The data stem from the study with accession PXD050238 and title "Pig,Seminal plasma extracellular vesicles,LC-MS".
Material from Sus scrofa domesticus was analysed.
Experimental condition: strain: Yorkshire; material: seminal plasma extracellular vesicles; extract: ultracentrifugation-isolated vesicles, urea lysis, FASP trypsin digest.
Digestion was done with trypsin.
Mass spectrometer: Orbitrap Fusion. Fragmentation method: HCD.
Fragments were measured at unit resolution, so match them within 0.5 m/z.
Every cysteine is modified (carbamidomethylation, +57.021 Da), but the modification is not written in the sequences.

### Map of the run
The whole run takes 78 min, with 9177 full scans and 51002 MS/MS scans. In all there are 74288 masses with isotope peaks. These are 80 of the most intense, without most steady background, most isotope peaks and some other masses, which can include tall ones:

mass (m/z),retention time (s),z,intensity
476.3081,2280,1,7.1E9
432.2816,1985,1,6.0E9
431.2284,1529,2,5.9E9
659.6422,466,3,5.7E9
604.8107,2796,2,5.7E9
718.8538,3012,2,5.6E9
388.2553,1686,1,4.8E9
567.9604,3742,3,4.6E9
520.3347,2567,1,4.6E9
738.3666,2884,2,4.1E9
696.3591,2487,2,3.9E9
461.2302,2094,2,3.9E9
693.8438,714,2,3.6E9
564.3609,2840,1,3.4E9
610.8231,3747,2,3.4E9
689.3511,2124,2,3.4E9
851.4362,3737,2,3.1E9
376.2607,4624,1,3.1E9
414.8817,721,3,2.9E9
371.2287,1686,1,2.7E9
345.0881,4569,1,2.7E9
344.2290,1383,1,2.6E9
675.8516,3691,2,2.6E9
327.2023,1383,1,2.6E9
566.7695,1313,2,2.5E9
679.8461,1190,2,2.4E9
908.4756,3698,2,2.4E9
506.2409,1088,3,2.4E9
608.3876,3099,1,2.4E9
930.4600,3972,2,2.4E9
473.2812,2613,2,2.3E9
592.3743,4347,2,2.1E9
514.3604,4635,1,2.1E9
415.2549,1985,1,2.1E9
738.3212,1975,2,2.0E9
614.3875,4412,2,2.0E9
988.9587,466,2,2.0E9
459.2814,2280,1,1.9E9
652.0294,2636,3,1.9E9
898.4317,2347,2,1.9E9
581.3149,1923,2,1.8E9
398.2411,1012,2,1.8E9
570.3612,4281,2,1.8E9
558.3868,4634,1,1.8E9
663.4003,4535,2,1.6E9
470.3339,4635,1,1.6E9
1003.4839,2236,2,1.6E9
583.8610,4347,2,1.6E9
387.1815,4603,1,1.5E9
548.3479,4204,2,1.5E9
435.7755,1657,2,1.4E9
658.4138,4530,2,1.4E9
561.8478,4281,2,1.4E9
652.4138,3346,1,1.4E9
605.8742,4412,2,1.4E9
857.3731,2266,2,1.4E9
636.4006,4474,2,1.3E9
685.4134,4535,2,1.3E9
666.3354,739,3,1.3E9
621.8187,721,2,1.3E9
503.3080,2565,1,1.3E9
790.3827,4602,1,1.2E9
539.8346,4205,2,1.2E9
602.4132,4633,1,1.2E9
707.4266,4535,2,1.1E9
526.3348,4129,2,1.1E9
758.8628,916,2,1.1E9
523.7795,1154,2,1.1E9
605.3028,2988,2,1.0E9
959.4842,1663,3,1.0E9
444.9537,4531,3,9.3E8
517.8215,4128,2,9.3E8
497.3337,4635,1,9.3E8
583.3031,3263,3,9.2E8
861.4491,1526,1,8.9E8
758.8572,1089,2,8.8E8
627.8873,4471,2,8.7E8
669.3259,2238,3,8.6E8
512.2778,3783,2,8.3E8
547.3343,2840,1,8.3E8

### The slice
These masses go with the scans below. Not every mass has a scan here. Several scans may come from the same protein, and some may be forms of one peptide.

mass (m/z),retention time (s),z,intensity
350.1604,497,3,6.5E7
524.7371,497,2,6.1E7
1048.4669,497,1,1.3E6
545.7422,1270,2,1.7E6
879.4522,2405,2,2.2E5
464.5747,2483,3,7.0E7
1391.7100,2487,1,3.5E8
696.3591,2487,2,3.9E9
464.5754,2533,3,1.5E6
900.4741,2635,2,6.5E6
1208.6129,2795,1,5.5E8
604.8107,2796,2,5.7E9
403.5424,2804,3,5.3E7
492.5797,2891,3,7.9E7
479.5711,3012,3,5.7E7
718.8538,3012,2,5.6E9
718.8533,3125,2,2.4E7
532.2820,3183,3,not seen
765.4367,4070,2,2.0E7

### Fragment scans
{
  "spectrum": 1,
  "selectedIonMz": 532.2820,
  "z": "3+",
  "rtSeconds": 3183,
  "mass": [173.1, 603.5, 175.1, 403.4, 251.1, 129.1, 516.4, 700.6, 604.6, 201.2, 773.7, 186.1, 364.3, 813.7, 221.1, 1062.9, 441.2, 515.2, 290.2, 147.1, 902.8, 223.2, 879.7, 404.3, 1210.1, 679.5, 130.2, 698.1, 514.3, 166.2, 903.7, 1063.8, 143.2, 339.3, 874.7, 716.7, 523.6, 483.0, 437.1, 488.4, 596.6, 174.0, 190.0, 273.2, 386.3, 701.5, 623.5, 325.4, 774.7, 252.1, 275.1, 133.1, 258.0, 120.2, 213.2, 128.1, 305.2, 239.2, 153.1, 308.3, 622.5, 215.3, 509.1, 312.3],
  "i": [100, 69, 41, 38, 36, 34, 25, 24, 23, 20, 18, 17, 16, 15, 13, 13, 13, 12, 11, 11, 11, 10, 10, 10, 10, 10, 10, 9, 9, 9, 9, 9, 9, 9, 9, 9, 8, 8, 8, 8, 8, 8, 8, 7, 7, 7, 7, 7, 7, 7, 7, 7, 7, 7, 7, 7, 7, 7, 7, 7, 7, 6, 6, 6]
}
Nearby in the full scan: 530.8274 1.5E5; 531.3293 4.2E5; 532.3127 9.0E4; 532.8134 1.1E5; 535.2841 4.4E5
Interpretation: SLGKFCEGLSILN[+0.9840]R, probability 0.99
Source protein: Major seminal plasma glycoprotein PSP-I (P35495)
Interpreted peaks: 173.1 (a2), 603.5 (y5), 175.1 (y1), 403.4 (y3), 516.4 (y4), 604.6 (y5 13C), 201.2 (b2), 773.7 (y7), 1062.9 (y9), 290.2 (y2), 902.8 (y8), 879.7 (b8), 404.3 (y3 13C), 698.1 (y12 2+), 1063.8 (y9 13C), 716.7 (y6), 596.6 (y10-H2O 2+), 273.2 (y2-NH3), 774.7 (y7 13C), 120.2 (immonium F)

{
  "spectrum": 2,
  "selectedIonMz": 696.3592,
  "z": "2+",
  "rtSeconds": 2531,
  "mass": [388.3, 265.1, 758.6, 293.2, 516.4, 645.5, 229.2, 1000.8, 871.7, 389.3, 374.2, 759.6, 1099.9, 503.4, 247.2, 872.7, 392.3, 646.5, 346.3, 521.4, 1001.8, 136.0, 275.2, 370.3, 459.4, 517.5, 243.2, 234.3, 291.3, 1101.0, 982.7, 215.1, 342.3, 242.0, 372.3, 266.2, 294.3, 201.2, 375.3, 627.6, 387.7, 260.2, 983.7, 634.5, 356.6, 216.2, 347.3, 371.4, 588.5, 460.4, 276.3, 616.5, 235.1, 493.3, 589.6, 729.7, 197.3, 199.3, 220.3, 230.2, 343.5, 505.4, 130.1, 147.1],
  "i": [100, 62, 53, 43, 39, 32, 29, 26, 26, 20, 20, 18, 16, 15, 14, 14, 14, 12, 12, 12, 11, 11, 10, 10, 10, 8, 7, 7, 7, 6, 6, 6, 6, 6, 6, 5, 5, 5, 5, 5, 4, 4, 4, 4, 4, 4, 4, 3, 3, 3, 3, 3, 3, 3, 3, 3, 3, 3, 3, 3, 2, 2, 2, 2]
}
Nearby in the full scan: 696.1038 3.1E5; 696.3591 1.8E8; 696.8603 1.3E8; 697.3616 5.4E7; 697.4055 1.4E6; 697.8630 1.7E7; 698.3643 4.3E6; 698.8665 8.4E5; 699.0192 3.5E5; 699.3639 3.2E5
Interpretation: EYVEILEGAPGSK, probability 0.99
Source protein: Major seminal plasma glycoprotein PSP-I (P35495)
Interpreted peaks: 388.3 (y4), 265.1 (a2), 758.6 (y8), 293.2 (b2), 516.4 (y6), 645.5 (y7), 1000.8 (y10), 871.7 (y9), 389.3 (y4 13C), 374.2 (b3-H2O), 759.6 (y8 13C), 1099.9 (y11), 503.4 (b4-H2O), 872.7 (y9 13C), 392.3 (b3), 646.5 (y7 13C), 521.4 (b4), 1001.8 (y10 13C), 136.0 (immonium Y), 275.2 (b2-H2O), 370.3 (y4-H2O), 459.4 (y5), 517.5 (y6 13C), 234.3 (y2), 291.3 (y3), 1101.0 (y11 13C), 982.7 (y10-H2O), 375.3 (b3-H2O 13C), 627.6 (y7-H2O), 634.5 (b5), 460.4 (y5 13C), 616.5 (b5-H2O), 493.3 (a4), 729.7 (b6-H2O)

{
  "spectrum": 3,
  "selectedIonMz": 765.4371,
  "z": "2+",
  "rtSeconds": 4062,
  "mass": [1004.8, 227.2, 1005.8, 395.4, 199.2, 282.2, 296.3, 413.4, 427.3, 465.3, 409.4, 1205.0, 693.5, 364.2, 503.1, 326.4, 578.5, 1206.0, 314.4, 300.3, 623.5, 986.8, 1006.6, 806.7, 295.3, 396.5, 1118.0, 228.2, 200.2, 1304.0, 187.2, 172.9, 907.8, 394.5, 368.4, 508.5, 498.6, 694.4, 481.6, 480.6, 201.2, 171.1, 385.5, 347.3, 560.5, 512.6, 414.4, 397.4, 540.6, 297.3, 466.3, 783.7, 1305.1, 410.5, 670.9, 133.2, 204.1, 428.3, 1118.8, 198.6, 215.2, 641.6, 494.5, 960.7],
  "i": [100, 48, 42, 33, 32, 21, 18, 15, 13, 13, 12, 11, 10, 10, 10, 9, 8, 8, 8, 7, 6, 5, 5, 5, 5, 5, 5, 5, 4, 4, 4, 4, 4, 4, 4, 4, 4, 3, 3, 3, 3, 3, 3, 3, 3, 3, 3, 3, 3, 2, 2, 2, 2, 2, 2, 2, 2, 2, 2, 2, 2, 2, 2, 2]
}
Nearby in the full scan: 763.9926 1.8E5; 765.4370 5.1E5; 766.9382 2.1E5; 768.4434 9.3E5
Interpretation: LLVSIPTLN[+0.9840]LTCGK, probability 0.98
Source protein: Major seminal plasma glycoprotein PSP-I (P35495)
Interpreted peaks: 1004.8 (y9), 227.2 (b2), 1005.8 (y9 13C), 395.4 (b4-H2O), 199.2 (a2), 413.4 (b4), 465.3 (y4), 1205.0 (y11), 693.5 (y6), 364.2 (y3), 503.1 (y9 2+), 326.4 (b3), 578.5 (y5), 1206.0 (y11 13C), 623.5 (b6), 806.7 (y7), 396.5 (b4-H2O 13C), 1304.0 (y12), 187.2 (y2-NH3), 508.5 (b5-H2O), 498.6 (a5), 694.4 (y6 13C), 385.5 (a4), 347.3 (y3-NH3), 560.5 (y5-H2O), 414.4 (b4 13C), 466.3 (y4 13C), 1305.1 (y12 13C), 204.1 (y2)

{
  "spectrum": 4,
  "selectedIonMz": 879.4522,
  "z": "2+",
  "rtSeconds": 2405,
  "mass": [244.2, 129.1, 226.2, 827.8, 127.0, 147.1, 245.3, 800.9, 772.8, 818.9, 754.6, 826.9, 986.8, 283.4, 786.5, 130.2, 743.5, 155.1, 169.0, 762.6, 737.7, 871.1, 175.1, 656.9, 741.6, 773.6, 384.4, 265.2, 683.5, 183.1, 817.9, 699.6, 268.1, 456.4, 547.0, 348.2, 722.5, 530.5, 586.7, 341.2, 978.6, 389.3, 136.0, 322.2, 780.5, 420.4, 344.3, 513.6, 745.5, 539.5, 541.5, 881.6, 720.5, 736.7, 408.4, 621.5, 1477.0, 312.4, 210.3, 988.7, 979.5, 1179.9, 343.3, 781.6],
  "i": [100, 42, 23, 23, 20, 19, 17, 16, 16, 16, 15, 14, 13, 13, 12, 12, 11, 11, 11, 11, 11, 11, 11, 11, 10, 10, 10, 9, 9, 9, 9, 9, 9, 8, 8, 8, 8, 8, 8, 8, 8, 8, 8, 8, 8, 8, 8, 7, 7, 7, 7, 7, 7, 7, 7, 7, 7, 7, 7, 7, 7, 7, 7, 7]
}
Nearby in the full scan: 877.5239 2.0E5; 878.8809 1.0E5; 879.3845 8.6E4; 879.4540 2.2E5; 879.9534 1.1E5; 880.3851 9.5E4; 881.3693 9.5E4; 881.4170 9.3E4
Interpretation: GPKTECVWTLQVDPK, probability 0.99
Source protein: Major seminal plasma glycoprotein PSP-I (P35495)
Interpreted peaks: 244.2 (y2), 129.1 (y1-H2O), 226.2 (y2-H2O), 147.1 (y1), 754.6 (b7-H2O), 986.8 (y8), 283.4 (b3), 155.1 (b2), 384.4 (b4), 265.2 (b3-H2O), 699.6 (y6), 530.5 (b9 2+), 586.7 (y5), 513.6 (b5)

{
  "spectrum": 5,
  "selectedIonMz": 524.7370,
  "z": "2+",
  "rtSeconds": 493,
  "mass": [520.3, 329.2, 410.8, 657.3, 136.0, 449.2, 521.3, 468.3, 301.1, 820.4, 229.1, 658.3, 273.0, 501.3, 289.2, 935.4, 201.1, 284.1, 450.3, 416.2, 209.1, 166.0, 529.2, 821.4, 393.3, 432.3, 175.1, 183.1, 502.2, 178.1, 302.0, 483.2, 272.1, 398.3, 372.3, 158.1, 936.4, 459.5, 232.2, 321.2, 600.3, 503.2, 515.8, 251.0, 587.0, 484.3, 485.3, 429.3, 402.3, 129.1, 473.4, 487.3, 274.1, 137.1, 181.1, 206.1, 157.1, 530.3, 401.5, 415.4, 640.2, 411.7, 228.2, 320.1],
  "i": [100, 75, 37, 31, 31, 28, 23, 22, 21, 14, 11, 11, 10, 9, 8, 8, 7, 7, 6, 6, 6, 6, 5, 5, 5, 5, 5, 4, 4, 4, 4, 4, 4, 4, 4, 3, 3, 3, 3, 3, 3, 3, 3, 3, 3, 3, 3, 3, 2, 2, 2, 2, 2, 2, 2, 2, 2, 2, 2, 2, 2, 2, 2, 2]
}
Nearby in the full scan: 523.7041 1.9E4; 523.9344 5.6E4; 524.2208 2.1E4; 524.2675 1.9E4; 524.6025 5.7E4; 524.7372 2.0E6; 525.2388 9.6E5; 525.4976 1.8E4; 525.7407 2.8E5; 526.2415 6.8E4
Interpretation: LDYHACGGR, probability 0.99
Source protein: Major seminal plasma glycoprotein PSP-I (P35495)
Interpreted peaks: 520.3 (y5), 329.2 (y6 2+), 410.8 (y7 2+), 657.3 (y6), 136.0 (immonium Y), 449.2 (y4), 521.3 (y5 13C), 468.3 (y8 2+), 820.4 (y7), 229.1 (b2), 658.3 (y6 13C), 501.3 (a4), 289.2 (y3), 935.4 (y8), 201.1 (a2), 450.3 (y4 13C), 529.2 (b4), 821.4 (y7 13C), 175.1 (y1), 272.1 (y3-NH3), 158.1 (y1-NH3), 936.4 (y8 13C), 232.2 (y2), 600.3 (b5), 515.8 (p-H2O 2+), 530.3 (b4 13C)

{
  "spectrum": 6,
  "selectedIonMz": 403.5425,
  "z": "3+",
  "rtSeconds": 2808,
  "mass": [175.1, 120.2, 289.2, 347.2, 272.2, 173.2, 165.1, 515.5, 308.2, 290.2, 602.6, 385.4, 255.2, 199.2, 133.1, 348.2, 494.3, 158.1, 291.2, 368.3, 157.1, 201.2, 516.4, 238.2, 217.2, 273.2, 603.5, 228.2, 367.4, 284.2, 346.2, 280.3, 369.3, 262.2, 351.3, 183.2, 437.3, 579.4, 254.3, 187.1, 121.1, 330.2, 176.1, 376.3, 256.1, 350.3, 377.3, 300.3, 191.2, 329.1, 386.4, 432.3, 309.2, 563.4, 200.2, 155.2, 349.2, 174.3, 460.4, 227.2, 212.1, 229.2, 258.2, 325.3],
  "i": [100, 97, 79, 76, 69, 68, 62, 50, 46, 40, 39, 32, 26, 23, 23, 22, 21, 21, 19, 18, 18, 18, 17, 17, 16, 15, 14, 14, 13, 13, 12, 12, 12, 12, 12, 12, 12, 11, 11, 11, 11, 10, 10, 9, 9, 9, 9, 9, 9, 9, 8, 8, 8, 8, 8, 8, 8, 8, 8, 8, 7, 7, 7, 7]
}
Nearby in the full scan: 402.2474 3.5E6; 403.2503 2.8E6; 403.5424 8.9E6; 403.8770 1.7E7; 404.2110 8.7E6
Interpretation: FCEGLSILNR, probability 0.99
Source protein: Major seminal plasma glycoprotein PSP-I (P35495)
Interpreted peaks: 175.1 (y1), 120.2 (immonium F), 289.2 (y2), 515.5 (y4), 308.2 (b2), 602.6 (y5), 494.3 (b4), 516.4 (y4 13C), 603.5 (y5 13C), 280.3 (a2), 437.3 (b3), 258.2 (y4 2+)

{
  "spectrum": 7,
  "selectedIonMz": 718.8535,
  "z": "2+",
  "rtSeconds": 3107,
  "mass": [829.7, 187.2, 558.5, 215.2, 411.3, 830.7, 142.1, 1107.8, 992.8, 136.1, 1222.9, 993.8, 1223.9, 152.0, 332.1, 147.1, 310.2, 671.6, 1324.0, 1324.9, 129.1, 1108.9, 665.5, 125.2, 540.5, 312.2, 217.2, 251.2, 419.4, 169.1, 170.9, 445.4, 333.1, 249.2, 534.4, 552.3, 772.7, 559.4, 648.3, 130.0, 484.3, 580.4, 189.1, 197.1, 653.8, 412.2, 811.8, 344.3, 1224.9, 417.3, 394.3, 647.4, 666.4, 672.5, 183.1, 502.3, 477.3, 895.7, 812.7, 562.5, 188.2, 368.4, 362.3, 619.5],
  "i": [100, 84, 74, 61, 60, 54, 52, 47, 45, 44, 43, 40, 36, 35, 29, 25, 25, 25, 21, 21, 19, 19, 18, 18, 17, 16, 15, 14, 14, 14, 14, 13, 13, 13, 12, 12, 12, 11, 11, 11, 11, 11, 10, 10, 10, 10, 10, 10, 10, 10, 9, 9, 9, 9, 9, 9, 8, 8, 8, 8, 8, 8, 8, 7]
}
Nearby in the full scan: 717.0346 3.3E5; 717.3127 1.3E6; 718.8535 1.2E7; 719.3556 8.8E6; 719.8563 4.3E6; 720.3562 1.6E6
Interpretation: LTDDYGTIFTYK, probability 0.99
Source protein: Major seminal plasma glycoprotein PSP-I (P35495)
Interpreted peaks: 829.7 (y7), 187.2 (a2), 558.5 (y4), 215.2 (b2), 411.3 (y3), 830.7 (y7 13C), 1107.8 (y9), 992.8 (y8), 136.1 (immonium Y), 1222.9 (y10), 1223.9 (y10 13C), 147.1 (y1), 310.2 (y2), 671.6 (y5), 1324.0 (y11), 1324.9 (y11 13C), 1108.9 (y9 13C), 665.5 (b6), 540.5 (y4-H2O), 312.2 (b3-H2O), 445.4 (b4), 772.7 (y6), 559.4 (y4 13C), 580.4 (a5), 412.2 (y3 13C), 417.3 (a4), 647.4 (b6-H2O), 666.4 (b6 13C), 672.5 (y5 13C)

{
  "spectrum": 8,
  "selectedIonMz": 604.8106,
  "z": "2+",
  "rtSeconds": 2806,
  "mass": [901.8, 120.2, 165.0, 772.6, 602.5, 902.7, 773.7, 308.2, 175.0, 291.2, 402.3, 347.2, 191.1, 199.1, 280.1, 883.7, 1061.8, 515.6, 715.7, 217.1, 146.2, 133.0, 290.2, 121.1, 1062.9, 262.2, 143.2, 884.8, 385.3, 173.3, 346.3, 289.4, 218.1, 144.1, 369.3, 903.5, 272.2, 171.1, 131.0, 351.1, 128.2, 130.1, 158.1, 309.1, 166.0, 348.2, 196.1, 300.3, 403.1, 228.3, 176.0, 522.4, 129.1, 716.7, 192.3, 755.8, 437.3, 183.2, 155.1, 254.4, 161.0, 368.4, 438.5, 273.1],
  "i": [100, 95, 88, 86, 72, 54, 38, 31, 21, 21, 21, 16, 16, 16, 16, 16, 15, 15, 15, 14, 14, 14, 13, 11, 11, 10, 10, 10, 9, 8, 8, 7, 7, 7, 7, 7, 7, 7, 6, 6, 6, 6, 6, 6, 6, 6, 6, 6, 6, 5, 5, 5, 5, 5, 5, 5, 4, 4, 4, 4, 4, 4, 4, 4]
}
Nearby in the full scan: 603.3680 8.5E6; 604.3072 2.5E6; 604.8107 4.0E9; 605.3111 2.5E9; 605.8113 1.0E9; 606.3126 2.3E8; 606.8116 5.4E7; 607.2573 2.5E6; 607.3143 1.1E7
The same neutral mass as scan 6, in a different charge state and at about the same time. The peaks in common include that scan's b2, b3, y2, y4 and y5.
Interpretation: FCEGLSILNR, probability 0.99
Source protein: Major seminal plasma glycoprotein PSP-I (P35495)
Interpreted peaks: 901.8 (y8), 772.6 (y7), 602.5 (y5), 902.7 (y8 13C), 773.7 (y7 13C), 308.2 (b2), 402.3 (y3), 280.1 (a2), 883.7 (y8-H2O), 1061.8 (y9), 515.6 (y4), 715.7 (y6), 290.2 (b2-H2O), 1062.9 (y9 13C), 884.8 (y8-H2O 13C), 385.3 (y3-NH3), 289.4 (y2), 716.7 (y6 13C), 437.3 (b3)

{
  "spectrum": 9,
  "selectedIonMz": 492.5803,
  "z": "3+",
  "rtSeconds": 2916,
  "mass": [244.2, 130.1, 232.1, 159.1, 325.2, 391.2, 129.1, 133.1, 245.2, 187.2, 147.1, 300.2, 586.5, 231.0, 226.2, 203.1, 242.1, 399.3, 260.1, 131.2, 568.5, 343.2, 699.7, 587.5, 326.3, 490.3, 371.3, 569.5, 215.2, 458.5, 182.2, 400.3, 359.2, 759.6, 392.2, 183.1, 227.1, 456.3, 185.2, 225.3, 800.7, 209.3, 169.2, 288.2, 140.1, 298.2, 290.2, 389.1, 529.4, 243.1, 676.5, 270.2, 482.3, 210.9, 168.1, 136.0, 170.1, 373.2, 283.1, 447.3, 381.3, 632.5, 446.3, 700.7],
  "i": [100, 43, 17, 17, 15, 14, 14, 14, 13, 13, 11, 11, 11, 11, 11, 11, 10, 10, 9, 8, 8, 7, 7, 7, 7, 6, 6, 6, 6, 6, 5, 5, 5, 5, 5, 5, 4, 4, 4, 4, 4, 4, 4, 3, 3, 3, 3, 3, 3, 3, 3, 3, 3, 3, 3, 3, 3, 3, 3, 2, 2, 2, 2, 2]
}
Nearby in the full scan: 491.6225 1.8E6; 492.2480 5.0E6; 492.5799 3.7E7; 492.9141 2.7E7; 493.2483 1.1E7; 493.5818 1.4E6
Relative to scan 4, the neutral mass is about 282.17 Da lighter. Shared peaks include scan 4's y1, y2 and y5. Shifted by that mass: scan 4's b5 to 231.0 (b2 here).
Interpretation: TECVWTLQVDPK, probability 0.99
Source protein: Major seminal plasma glycoprotein PSP-I (P35495)
Interpreted peaks: 244.2 (y2), 130.1 (y1-NH3), 159.1 (immonium W), 391.2 (b3), 129.1 (y1-H2O), 147.1 (y1), 586.5 (y5), 231.0 (b2), 226.2 (y2-H2O), 203.1 (a2), 490.3 (b4), 458.5 (y4), 359.2 (y3), 392.2 (b3 13C)

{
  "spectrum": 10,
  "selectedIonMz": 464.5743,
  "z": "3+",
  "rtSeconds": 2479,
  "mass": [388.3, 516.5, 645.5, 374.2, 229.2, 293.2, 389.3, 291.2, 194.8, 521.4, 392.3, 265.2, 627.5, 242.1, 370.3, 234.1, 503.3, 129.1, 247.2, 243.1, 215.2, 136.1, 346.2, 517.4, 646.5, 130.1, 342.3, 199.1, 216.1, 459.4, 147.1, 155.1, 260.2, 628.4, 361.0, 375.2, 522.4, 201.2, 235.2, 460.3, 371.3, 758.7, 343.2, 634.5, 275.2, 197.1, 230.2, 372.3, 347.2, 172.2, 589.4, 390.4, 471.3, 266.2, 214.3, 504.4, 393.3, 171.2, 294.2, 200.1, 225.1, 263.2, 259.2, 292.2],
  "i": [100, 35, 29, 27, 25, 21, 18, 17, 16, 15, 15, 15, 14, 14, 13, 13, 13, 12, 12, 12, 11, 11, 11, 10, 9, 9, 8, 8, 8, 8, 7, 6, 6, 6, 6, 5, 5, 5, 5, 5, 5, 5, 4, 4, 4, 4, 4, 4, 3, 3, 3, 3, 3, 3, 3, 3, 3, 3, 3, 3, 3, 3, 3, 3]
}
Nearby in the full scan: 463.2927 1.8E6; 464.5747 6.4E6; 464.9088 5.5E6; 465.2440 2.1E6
Same neutral mass as scan 2, at another charge. Shared peaks include scan 2's b5, y2, y3, y4, y5, y6, y7 and y8.
Interpretation: EYVEILEGAPGSK, probability 0.99
Source protein: Major seminal plasma glycoprotein PSP-I (P35495)
Interpreted peaks: 388.3 (y4), 516.5 (y6), 645.5 (y7), 374.2 (b6 2+ or b3-H2O), 293.2 (b2), 389.3 (y4 13C), 291.2 (y3), 194.8 (y4 2+), 521.4 (b4), 392.3 (b3), 265.2 (a2), 370.3 (y4-H2O), 234.1 (y2), 129.1 (y1-H2O), 136.1 (immonium Y), 517.4 (y6 13C), 646.5 (y7 13C), 459.4 (y5), 147.1 (y1), 522.4 (b4 13C), 371.3 (y4-H2O 13C), 758.7 (y8), 634.5 (b5), 275.2 (b2-H2O), 393.3 (b3 13C)

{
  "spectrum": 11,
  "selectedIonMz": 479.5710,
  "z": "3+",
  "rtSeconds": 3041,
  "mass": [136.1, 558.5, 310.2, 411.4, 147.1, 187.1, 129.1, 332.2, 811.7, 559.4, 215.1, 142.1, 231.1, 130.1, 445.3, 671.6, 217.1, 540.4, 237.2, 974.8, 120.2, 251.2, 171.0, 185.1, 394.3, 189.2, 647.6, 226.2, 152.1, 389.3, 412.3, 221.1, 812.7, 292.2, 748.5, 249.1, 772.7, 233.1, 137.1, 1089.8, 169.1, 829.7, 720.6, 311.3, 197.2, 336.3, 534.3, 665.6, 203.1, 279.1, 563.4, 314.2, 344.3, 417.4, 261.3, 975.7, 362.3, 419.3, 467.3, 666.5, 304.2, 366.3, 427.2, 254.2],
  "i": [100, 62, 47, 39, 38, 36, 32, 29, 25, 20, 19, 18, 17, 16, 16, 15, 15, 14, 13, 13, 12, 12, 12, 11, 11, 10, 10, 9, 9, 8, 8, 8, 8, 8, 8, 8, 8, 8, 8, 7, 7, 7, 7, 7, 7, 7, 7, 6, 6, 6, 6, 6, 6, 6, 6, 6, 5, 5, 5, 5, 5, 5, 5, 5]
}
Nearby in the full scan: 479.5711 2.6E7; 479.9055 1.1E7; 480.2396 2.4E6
The same neutral mass as scan 7, in a different charge state. The peaks in common include scan 7's b4, y1, y2, y3, y4, y5, y6 and y7.
Interpretation: LTDDYGTIFTYK, probability 0.99
Source protein: Major seminal plasma glycoprotein PSP-I (P35495)
Interpreted peaks: 136.1 (immonium Y), 558.5 (y4), 310.2 (y2), 411.4 (y3), 147.1 (y1), 187.1 (a2), 129.1 (y1-H2O), 559.4 (y4 13C), 215.1 (b2), 445.3 (b4), 671.6 (y5), 540.4 (y4-H2O), 120.2 (immonium F), 394.3 (y3-NH3), 412.3 (y3 13C), 292.2 (y2-H2O), 772.7 (y6), 829.7 (y7), 197.2 (b2-H2O), 336.3 (y5 2+), 427.2 (b4-H2O)

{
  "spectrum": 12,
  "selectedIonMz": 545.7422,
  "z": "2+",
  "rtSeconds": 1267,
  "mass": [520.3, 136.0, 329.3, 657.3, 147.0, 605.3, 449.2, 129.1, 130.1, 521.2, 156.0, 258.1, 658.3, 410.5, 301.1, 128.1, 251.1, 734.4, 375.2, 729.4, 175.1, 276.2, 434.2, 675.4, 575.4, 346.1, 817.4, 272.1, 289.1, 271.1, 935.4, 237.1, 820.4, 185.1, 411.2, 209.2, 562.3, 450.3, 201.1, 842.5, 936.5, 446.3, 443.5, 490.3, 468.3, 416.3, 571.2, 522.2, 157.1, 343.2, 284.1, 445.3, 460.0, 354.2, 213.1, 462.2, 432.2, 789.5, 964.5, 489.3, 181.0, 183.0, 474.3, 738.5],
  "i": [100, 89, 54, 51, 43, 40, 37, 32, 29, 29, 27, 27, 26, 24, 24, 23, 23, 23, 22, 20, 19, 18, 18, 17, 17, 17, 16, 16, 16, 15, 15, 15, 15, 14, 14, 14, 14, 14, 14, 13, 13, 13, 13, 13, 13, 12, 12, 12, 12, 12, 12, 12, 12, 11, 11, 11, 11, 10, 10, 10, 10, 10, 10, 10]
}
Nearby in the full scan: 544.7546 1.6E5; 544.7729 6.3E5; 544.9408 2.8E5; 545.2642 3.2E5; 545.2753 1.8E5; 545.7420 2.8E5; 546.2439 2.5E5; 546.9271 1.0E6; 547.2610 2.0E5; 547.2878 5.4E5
Relative to scan 5, this peptide measures about 42.01 Da heavier. Recurring here: scan 5's y3, y4, y5, y6, y6 2+, y7, y8 and y8 2+. Shifted by that mass: that scan's b2 to 271.1, b4 to 571.2.
Interpretation: [+42.0106]-LDYHACGGR, probability 0.99
Source protein: Major seminal plasma glycoprotein PSP-I (P35495)
Interpreted peaks: 520.3 (y5), 136.0 (immonium Y), 329.3 (y6 2+), 657.3 (y6), 449.2 (y4), 521.2 (y5 13C), 156.0 (b1), 658.3 (y6 13C), 128.1 (a1), 175.1 (y1), 434.2 (b3), 289.1 (y3), 271.1 (b2), 935.4 (y8), 820.4 (y7), 450.3 (y4 13C), 468.3 (y8 2+), 571.2 (b4), 432.2 (y4-NH3)

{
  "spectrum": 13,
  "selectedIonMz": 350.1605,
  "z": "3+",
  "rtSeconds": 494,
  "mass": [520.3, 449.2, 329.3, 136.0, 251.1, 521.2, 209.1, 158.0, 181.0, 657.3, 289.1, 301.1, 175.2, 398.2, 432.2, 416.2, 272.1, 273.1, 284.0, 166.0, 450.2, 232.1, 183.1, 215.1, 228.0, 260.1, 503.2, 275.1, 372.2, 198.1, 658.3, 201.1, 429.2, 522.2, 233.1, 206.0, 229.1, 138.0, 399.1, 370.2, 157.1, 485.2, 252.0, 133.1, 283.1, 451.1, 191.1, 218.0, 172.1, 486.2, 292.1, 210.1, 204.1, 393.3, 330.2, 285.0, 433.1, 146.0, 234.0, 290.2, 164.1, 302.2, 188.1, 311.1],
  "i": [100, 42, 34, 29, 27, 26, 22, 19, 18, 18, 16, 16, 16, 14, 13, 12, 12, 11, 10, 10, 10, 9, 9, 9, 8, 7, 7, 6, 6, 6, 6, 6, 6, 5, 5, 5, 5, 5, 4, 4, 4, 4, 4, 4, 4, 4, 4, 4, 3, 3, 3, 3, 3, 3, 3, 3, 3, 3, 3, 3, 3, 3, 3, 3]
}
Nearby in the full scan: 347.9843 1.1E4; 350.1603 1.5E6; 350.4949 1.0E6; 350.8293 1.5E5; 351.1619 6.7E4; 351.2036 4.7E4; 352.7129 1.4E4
Same neutral mass as scan 5, in a different charge state and at about the same time. Shared peaks include scan 5's y1, y2, y3, y4, y5, y6 and y6 2+.
Interpretation: LDYHACGGR, probability 0.99
Source protein: Major seminal plasma glycoprotein PSP-I (P35495)
Interpreted peaks: 520.3 (y5), 449.2 (y4), 329.3 (y6 2+), 136.0 (immonium Y), 521.2 (y5 13C), 657.3 (y6), 289.1 (y3), 301.1 (b5 2+), 175.2 (y1), 432.2 (y4-NH3), 450.2 (y4 13C), 232.1 (y2), 215.1 (y2-NH3), 658.3 (y6 13C), 157.1 (y1-H2O), 433.1 (y4-NH3 13C)

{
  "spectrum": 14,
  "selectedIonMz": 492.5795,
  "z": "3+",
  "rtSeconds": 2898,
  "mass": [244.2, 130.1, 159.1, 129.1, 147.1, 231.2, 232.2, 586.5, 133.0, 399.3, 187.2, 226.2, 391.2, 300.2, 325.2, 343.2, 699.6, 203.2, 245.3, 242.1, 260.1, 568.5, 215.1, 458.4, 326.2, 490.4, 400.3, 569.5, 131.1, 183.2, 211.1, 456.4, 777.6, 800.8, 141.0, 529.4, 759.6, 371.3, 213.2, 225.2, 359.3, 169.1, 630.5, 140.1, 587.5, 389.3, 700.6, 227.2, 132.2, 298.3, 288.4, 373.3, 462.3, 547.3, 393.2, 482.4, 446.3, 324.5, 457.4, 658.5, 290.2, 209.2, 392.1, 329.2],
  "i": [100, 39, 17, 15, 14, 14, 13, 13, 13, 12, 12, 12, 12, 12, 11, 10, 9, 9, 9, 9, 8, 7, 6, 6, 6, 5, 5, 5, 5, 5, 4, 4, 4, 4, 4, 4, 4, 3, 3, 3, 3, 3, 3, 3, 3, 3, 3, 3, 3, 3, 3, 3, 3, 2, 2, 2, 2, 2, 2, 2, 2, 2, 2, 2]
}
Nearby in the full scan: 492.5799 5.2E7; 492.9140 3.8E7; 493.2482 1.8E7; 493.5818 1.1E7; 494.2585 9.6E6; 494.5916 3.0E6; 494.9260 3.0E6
The same precursor as scan 9 and at about the same time. Shared peaks include that scan's b2, b3, b4, y1, y2, y3, y4 and y5.
Interpretation: TECVWTLQVDPK, probability 0.98
Source protein: Major seminal plasma glycoprotein PSP-I (P35495)
Interpreted peaks: 244.2 (y2), 130.1 (y1-NH3), 159.1 (immonium W), 129.1 (y1-H2O), 147.1 (y1), 231.2 (b2), 586.5 (y5), 226.2 (y2-H2O), 391.2 (b3), 699.6 (y6), 203.2 (a2), 458.4 (y4), 490.4 (b4), 213.2 (b2-H2O), 359.3 (y3), 587.5 (y5 13C), 700.6 (y6 13C), 392.1 (b3 13C)

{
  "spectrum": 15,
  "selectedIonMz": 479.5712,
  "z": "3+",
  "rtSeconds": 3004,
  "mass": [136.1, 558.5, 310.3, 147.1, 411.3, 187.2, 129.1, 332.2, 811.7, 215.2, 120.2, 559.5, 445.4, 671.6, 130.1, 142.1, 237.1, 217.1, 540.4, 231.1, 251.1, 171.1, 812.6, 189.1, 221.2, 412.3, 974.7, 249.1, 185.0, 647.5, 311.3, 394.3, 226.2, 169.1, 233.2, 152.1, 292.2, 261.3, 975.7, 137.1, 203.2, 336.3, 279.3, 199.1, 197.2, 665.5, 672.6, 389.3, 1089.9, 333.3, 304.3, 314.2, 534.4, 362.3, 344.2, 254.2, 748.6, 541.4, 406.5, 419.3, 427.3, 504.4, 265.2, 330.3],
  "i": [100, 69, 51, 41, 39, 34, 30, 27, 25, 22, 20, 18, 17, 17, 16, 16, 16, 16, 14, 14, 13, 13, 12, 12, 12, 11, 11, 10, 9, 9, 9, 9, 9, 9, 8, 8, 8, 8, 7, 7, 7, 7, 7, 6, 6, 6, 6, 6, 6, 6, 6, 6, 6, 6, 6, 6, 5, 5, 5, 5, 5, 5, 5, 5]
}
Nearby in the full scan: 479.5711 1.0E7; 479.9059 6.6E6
Same precursor as scan 11. The peaks in common include scan 11's b2, b4, y1, y2, y3, y4, y5 and y5 2+.
Interpretation: LTDDYGTIFTYK, probability 0.99
Source protein: Major seminal plasma glycoprotein PSP-I (P35495)
Interpreted peaks: 136.1 (immonium Y), 558.5 (y4), 310.3 (y2), 147.1 (y1), 411.3 (y3), 187.2 (a2), 129.1 (y1-H2O), 215.2 (b2), 120.2 (immonium F), 559.5 (y4 13C), 445.4 (b4), 671.6 (y5), 540.4 (y4-H2O), 412.3 (y3 13C), 394.3 (y3-NH3), 292.2 (y2-H2O), 336.3 (y5 2+), 197.2 (b2-H2O), 665.5 (b6), 672.6 (y5 13C), 406.5 (y7-H2O 2+), 427.3 (b4-H2O), 330.3 (b3)

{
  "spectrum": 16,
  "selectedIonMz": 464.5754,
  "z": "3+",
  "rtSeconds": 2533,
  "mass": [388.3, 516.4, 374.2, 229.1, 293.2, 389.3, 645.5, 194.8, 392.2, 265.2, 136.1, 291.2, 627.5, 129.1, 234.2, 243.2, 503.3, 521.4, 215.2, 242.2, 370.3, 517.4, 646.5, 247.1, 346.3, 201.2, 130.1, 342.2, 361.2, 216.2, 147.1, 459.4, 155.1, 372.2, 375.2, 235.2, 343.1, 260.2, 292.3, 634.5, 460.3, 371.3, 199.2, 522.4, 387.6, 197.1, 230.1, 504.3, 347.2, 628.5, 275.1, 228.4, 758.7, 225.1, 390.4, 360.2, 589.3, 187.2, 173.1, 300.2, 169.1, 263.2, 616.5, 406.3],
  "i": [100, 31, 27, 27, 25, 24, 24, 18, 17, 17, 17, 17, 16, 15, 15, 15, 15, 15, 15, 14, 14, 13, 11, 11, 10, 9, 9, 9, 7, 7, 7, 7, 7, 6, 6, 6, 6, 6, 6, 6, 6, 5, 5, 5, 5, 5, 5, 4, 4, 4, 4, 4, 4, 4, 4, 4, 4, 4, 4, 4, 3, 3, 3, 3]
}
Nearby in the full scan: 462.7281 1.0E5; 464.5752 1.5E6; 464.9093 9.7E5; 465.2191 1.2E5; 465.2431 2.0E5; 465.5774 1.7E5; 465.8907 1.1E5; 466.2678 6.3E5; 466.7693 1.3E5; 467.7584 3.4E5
The same neutral mass as scan 2, in a different charge state and at about the same time. Shared peaks include scan 2's b4, b5, y2, y3, y4, y5, y6 and y7.
Interpretation: EYVEILEGAPGSK, probability 0.99
Source protein: Major seminal plasma glycoprotein PSP-I (P35495)
Interpreted peaks: 388.3 (y4), 516.4 (y6), 374.2 (b6 2+ or b3-H2O), 293.2 (b2), 389.3 (y4 13C), 645.5 (y7), 194.8 (y4 2+), 392.2 (b3), 265.2 (a2), 136.1 (immonium Y), 291.2 (y3), 129.1 (y1-H2O), 234.2 (y2), 521.4 (b4), 370.3 (y4-H2O), 517.4 (y6 13C), 646.5 (y7 13C), 147.1 (y1), 459.4 (y5), 634.5 (b5), 522.4 (b4 13C), 616.5 (b5-H2O)

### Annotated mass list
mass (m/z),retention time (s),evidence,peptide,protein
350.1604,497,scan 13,LDYHACGGR,Major seminal plasma glycoprotein PSP-I (P35495)
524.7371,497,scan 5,LDYHACGGR,Major seminal plasma glycoprotein PSP-I (P35495)
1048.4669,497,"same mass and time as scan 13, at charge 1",LDYHACGGR,Major seminal plasma glycoprotein PSP-I (P35495)
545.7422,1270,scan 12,[+42.0106]-LDYHACGGR,Major seminal plasma glycoprotein PSP-I (P35495)
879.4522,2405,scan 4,GPKTECVWTLQVDPK,Major seminal plasma glycoprotein PSP-I (P35495)
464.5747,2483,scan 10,EYVEILEGAPGSK,Major seminal plasma glycoprotein PSP-I (P35495)
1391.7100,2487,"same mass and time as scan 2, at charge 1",EYVEILEGAPGSK,Major seminal plasma glycoprotein PSP-I (P35495)
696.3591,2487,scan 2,EYVEILEGAPGSK,Major seminal plasma glycoprotein PSP-I (P35495)
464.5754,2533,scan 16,EYVEILEGAPGSK,Major seminal plasma glycoprotein PSP-I (P35495)
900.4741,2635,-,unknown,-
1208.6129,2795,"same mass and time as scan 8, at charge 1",FCEGLSILNR,Major seminal plasma glycoprotein PSP-I (P35495)
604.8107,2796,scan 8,FCEGLSILNR,Major seminal plasma glycoprotein PSP-I (P35495)
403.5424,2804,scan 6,FCEGLSILNR,Major seminal plasma glycoprotein PSP-I (P35495)
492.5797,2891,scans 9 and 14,TECVWTLQVDPK,Major seminal plasma glycoprotein PSP-I (P35495)
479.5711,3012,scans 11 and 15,LTDDYGTIFTYK,Major seminal plasma glycoprotein PSP-I (P35495)
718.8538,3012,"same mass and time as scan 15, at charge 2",LTDDYGTIFTYK,Major seminal plasma glycoprotein PSP-I (P35495)
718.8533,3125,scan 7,LTDDYGTIFTYK,Major seminal plasma glycoprotein PSP-I (P35495)
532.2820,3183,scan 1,SLGKFCEGLSILN[+0.9840]R,Major seminal plasma glycoprotein PSP-I (P35495)
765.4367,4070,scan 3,LLVSIPTLN[+0.9840]LTCGK,Major seminal plasma glycoprotein PSP-I (P35495)

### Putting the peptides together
- Scans 1, 2, 3, 4, 5, 6, 7, 8, 9, 10, 11, 12, 13, 14, 15 and 16: 8 peptides of Major seminal plasma glycoprotein PSP-I (P35495). These scans cover residues 25-60 and 63-103 of its 133 residues.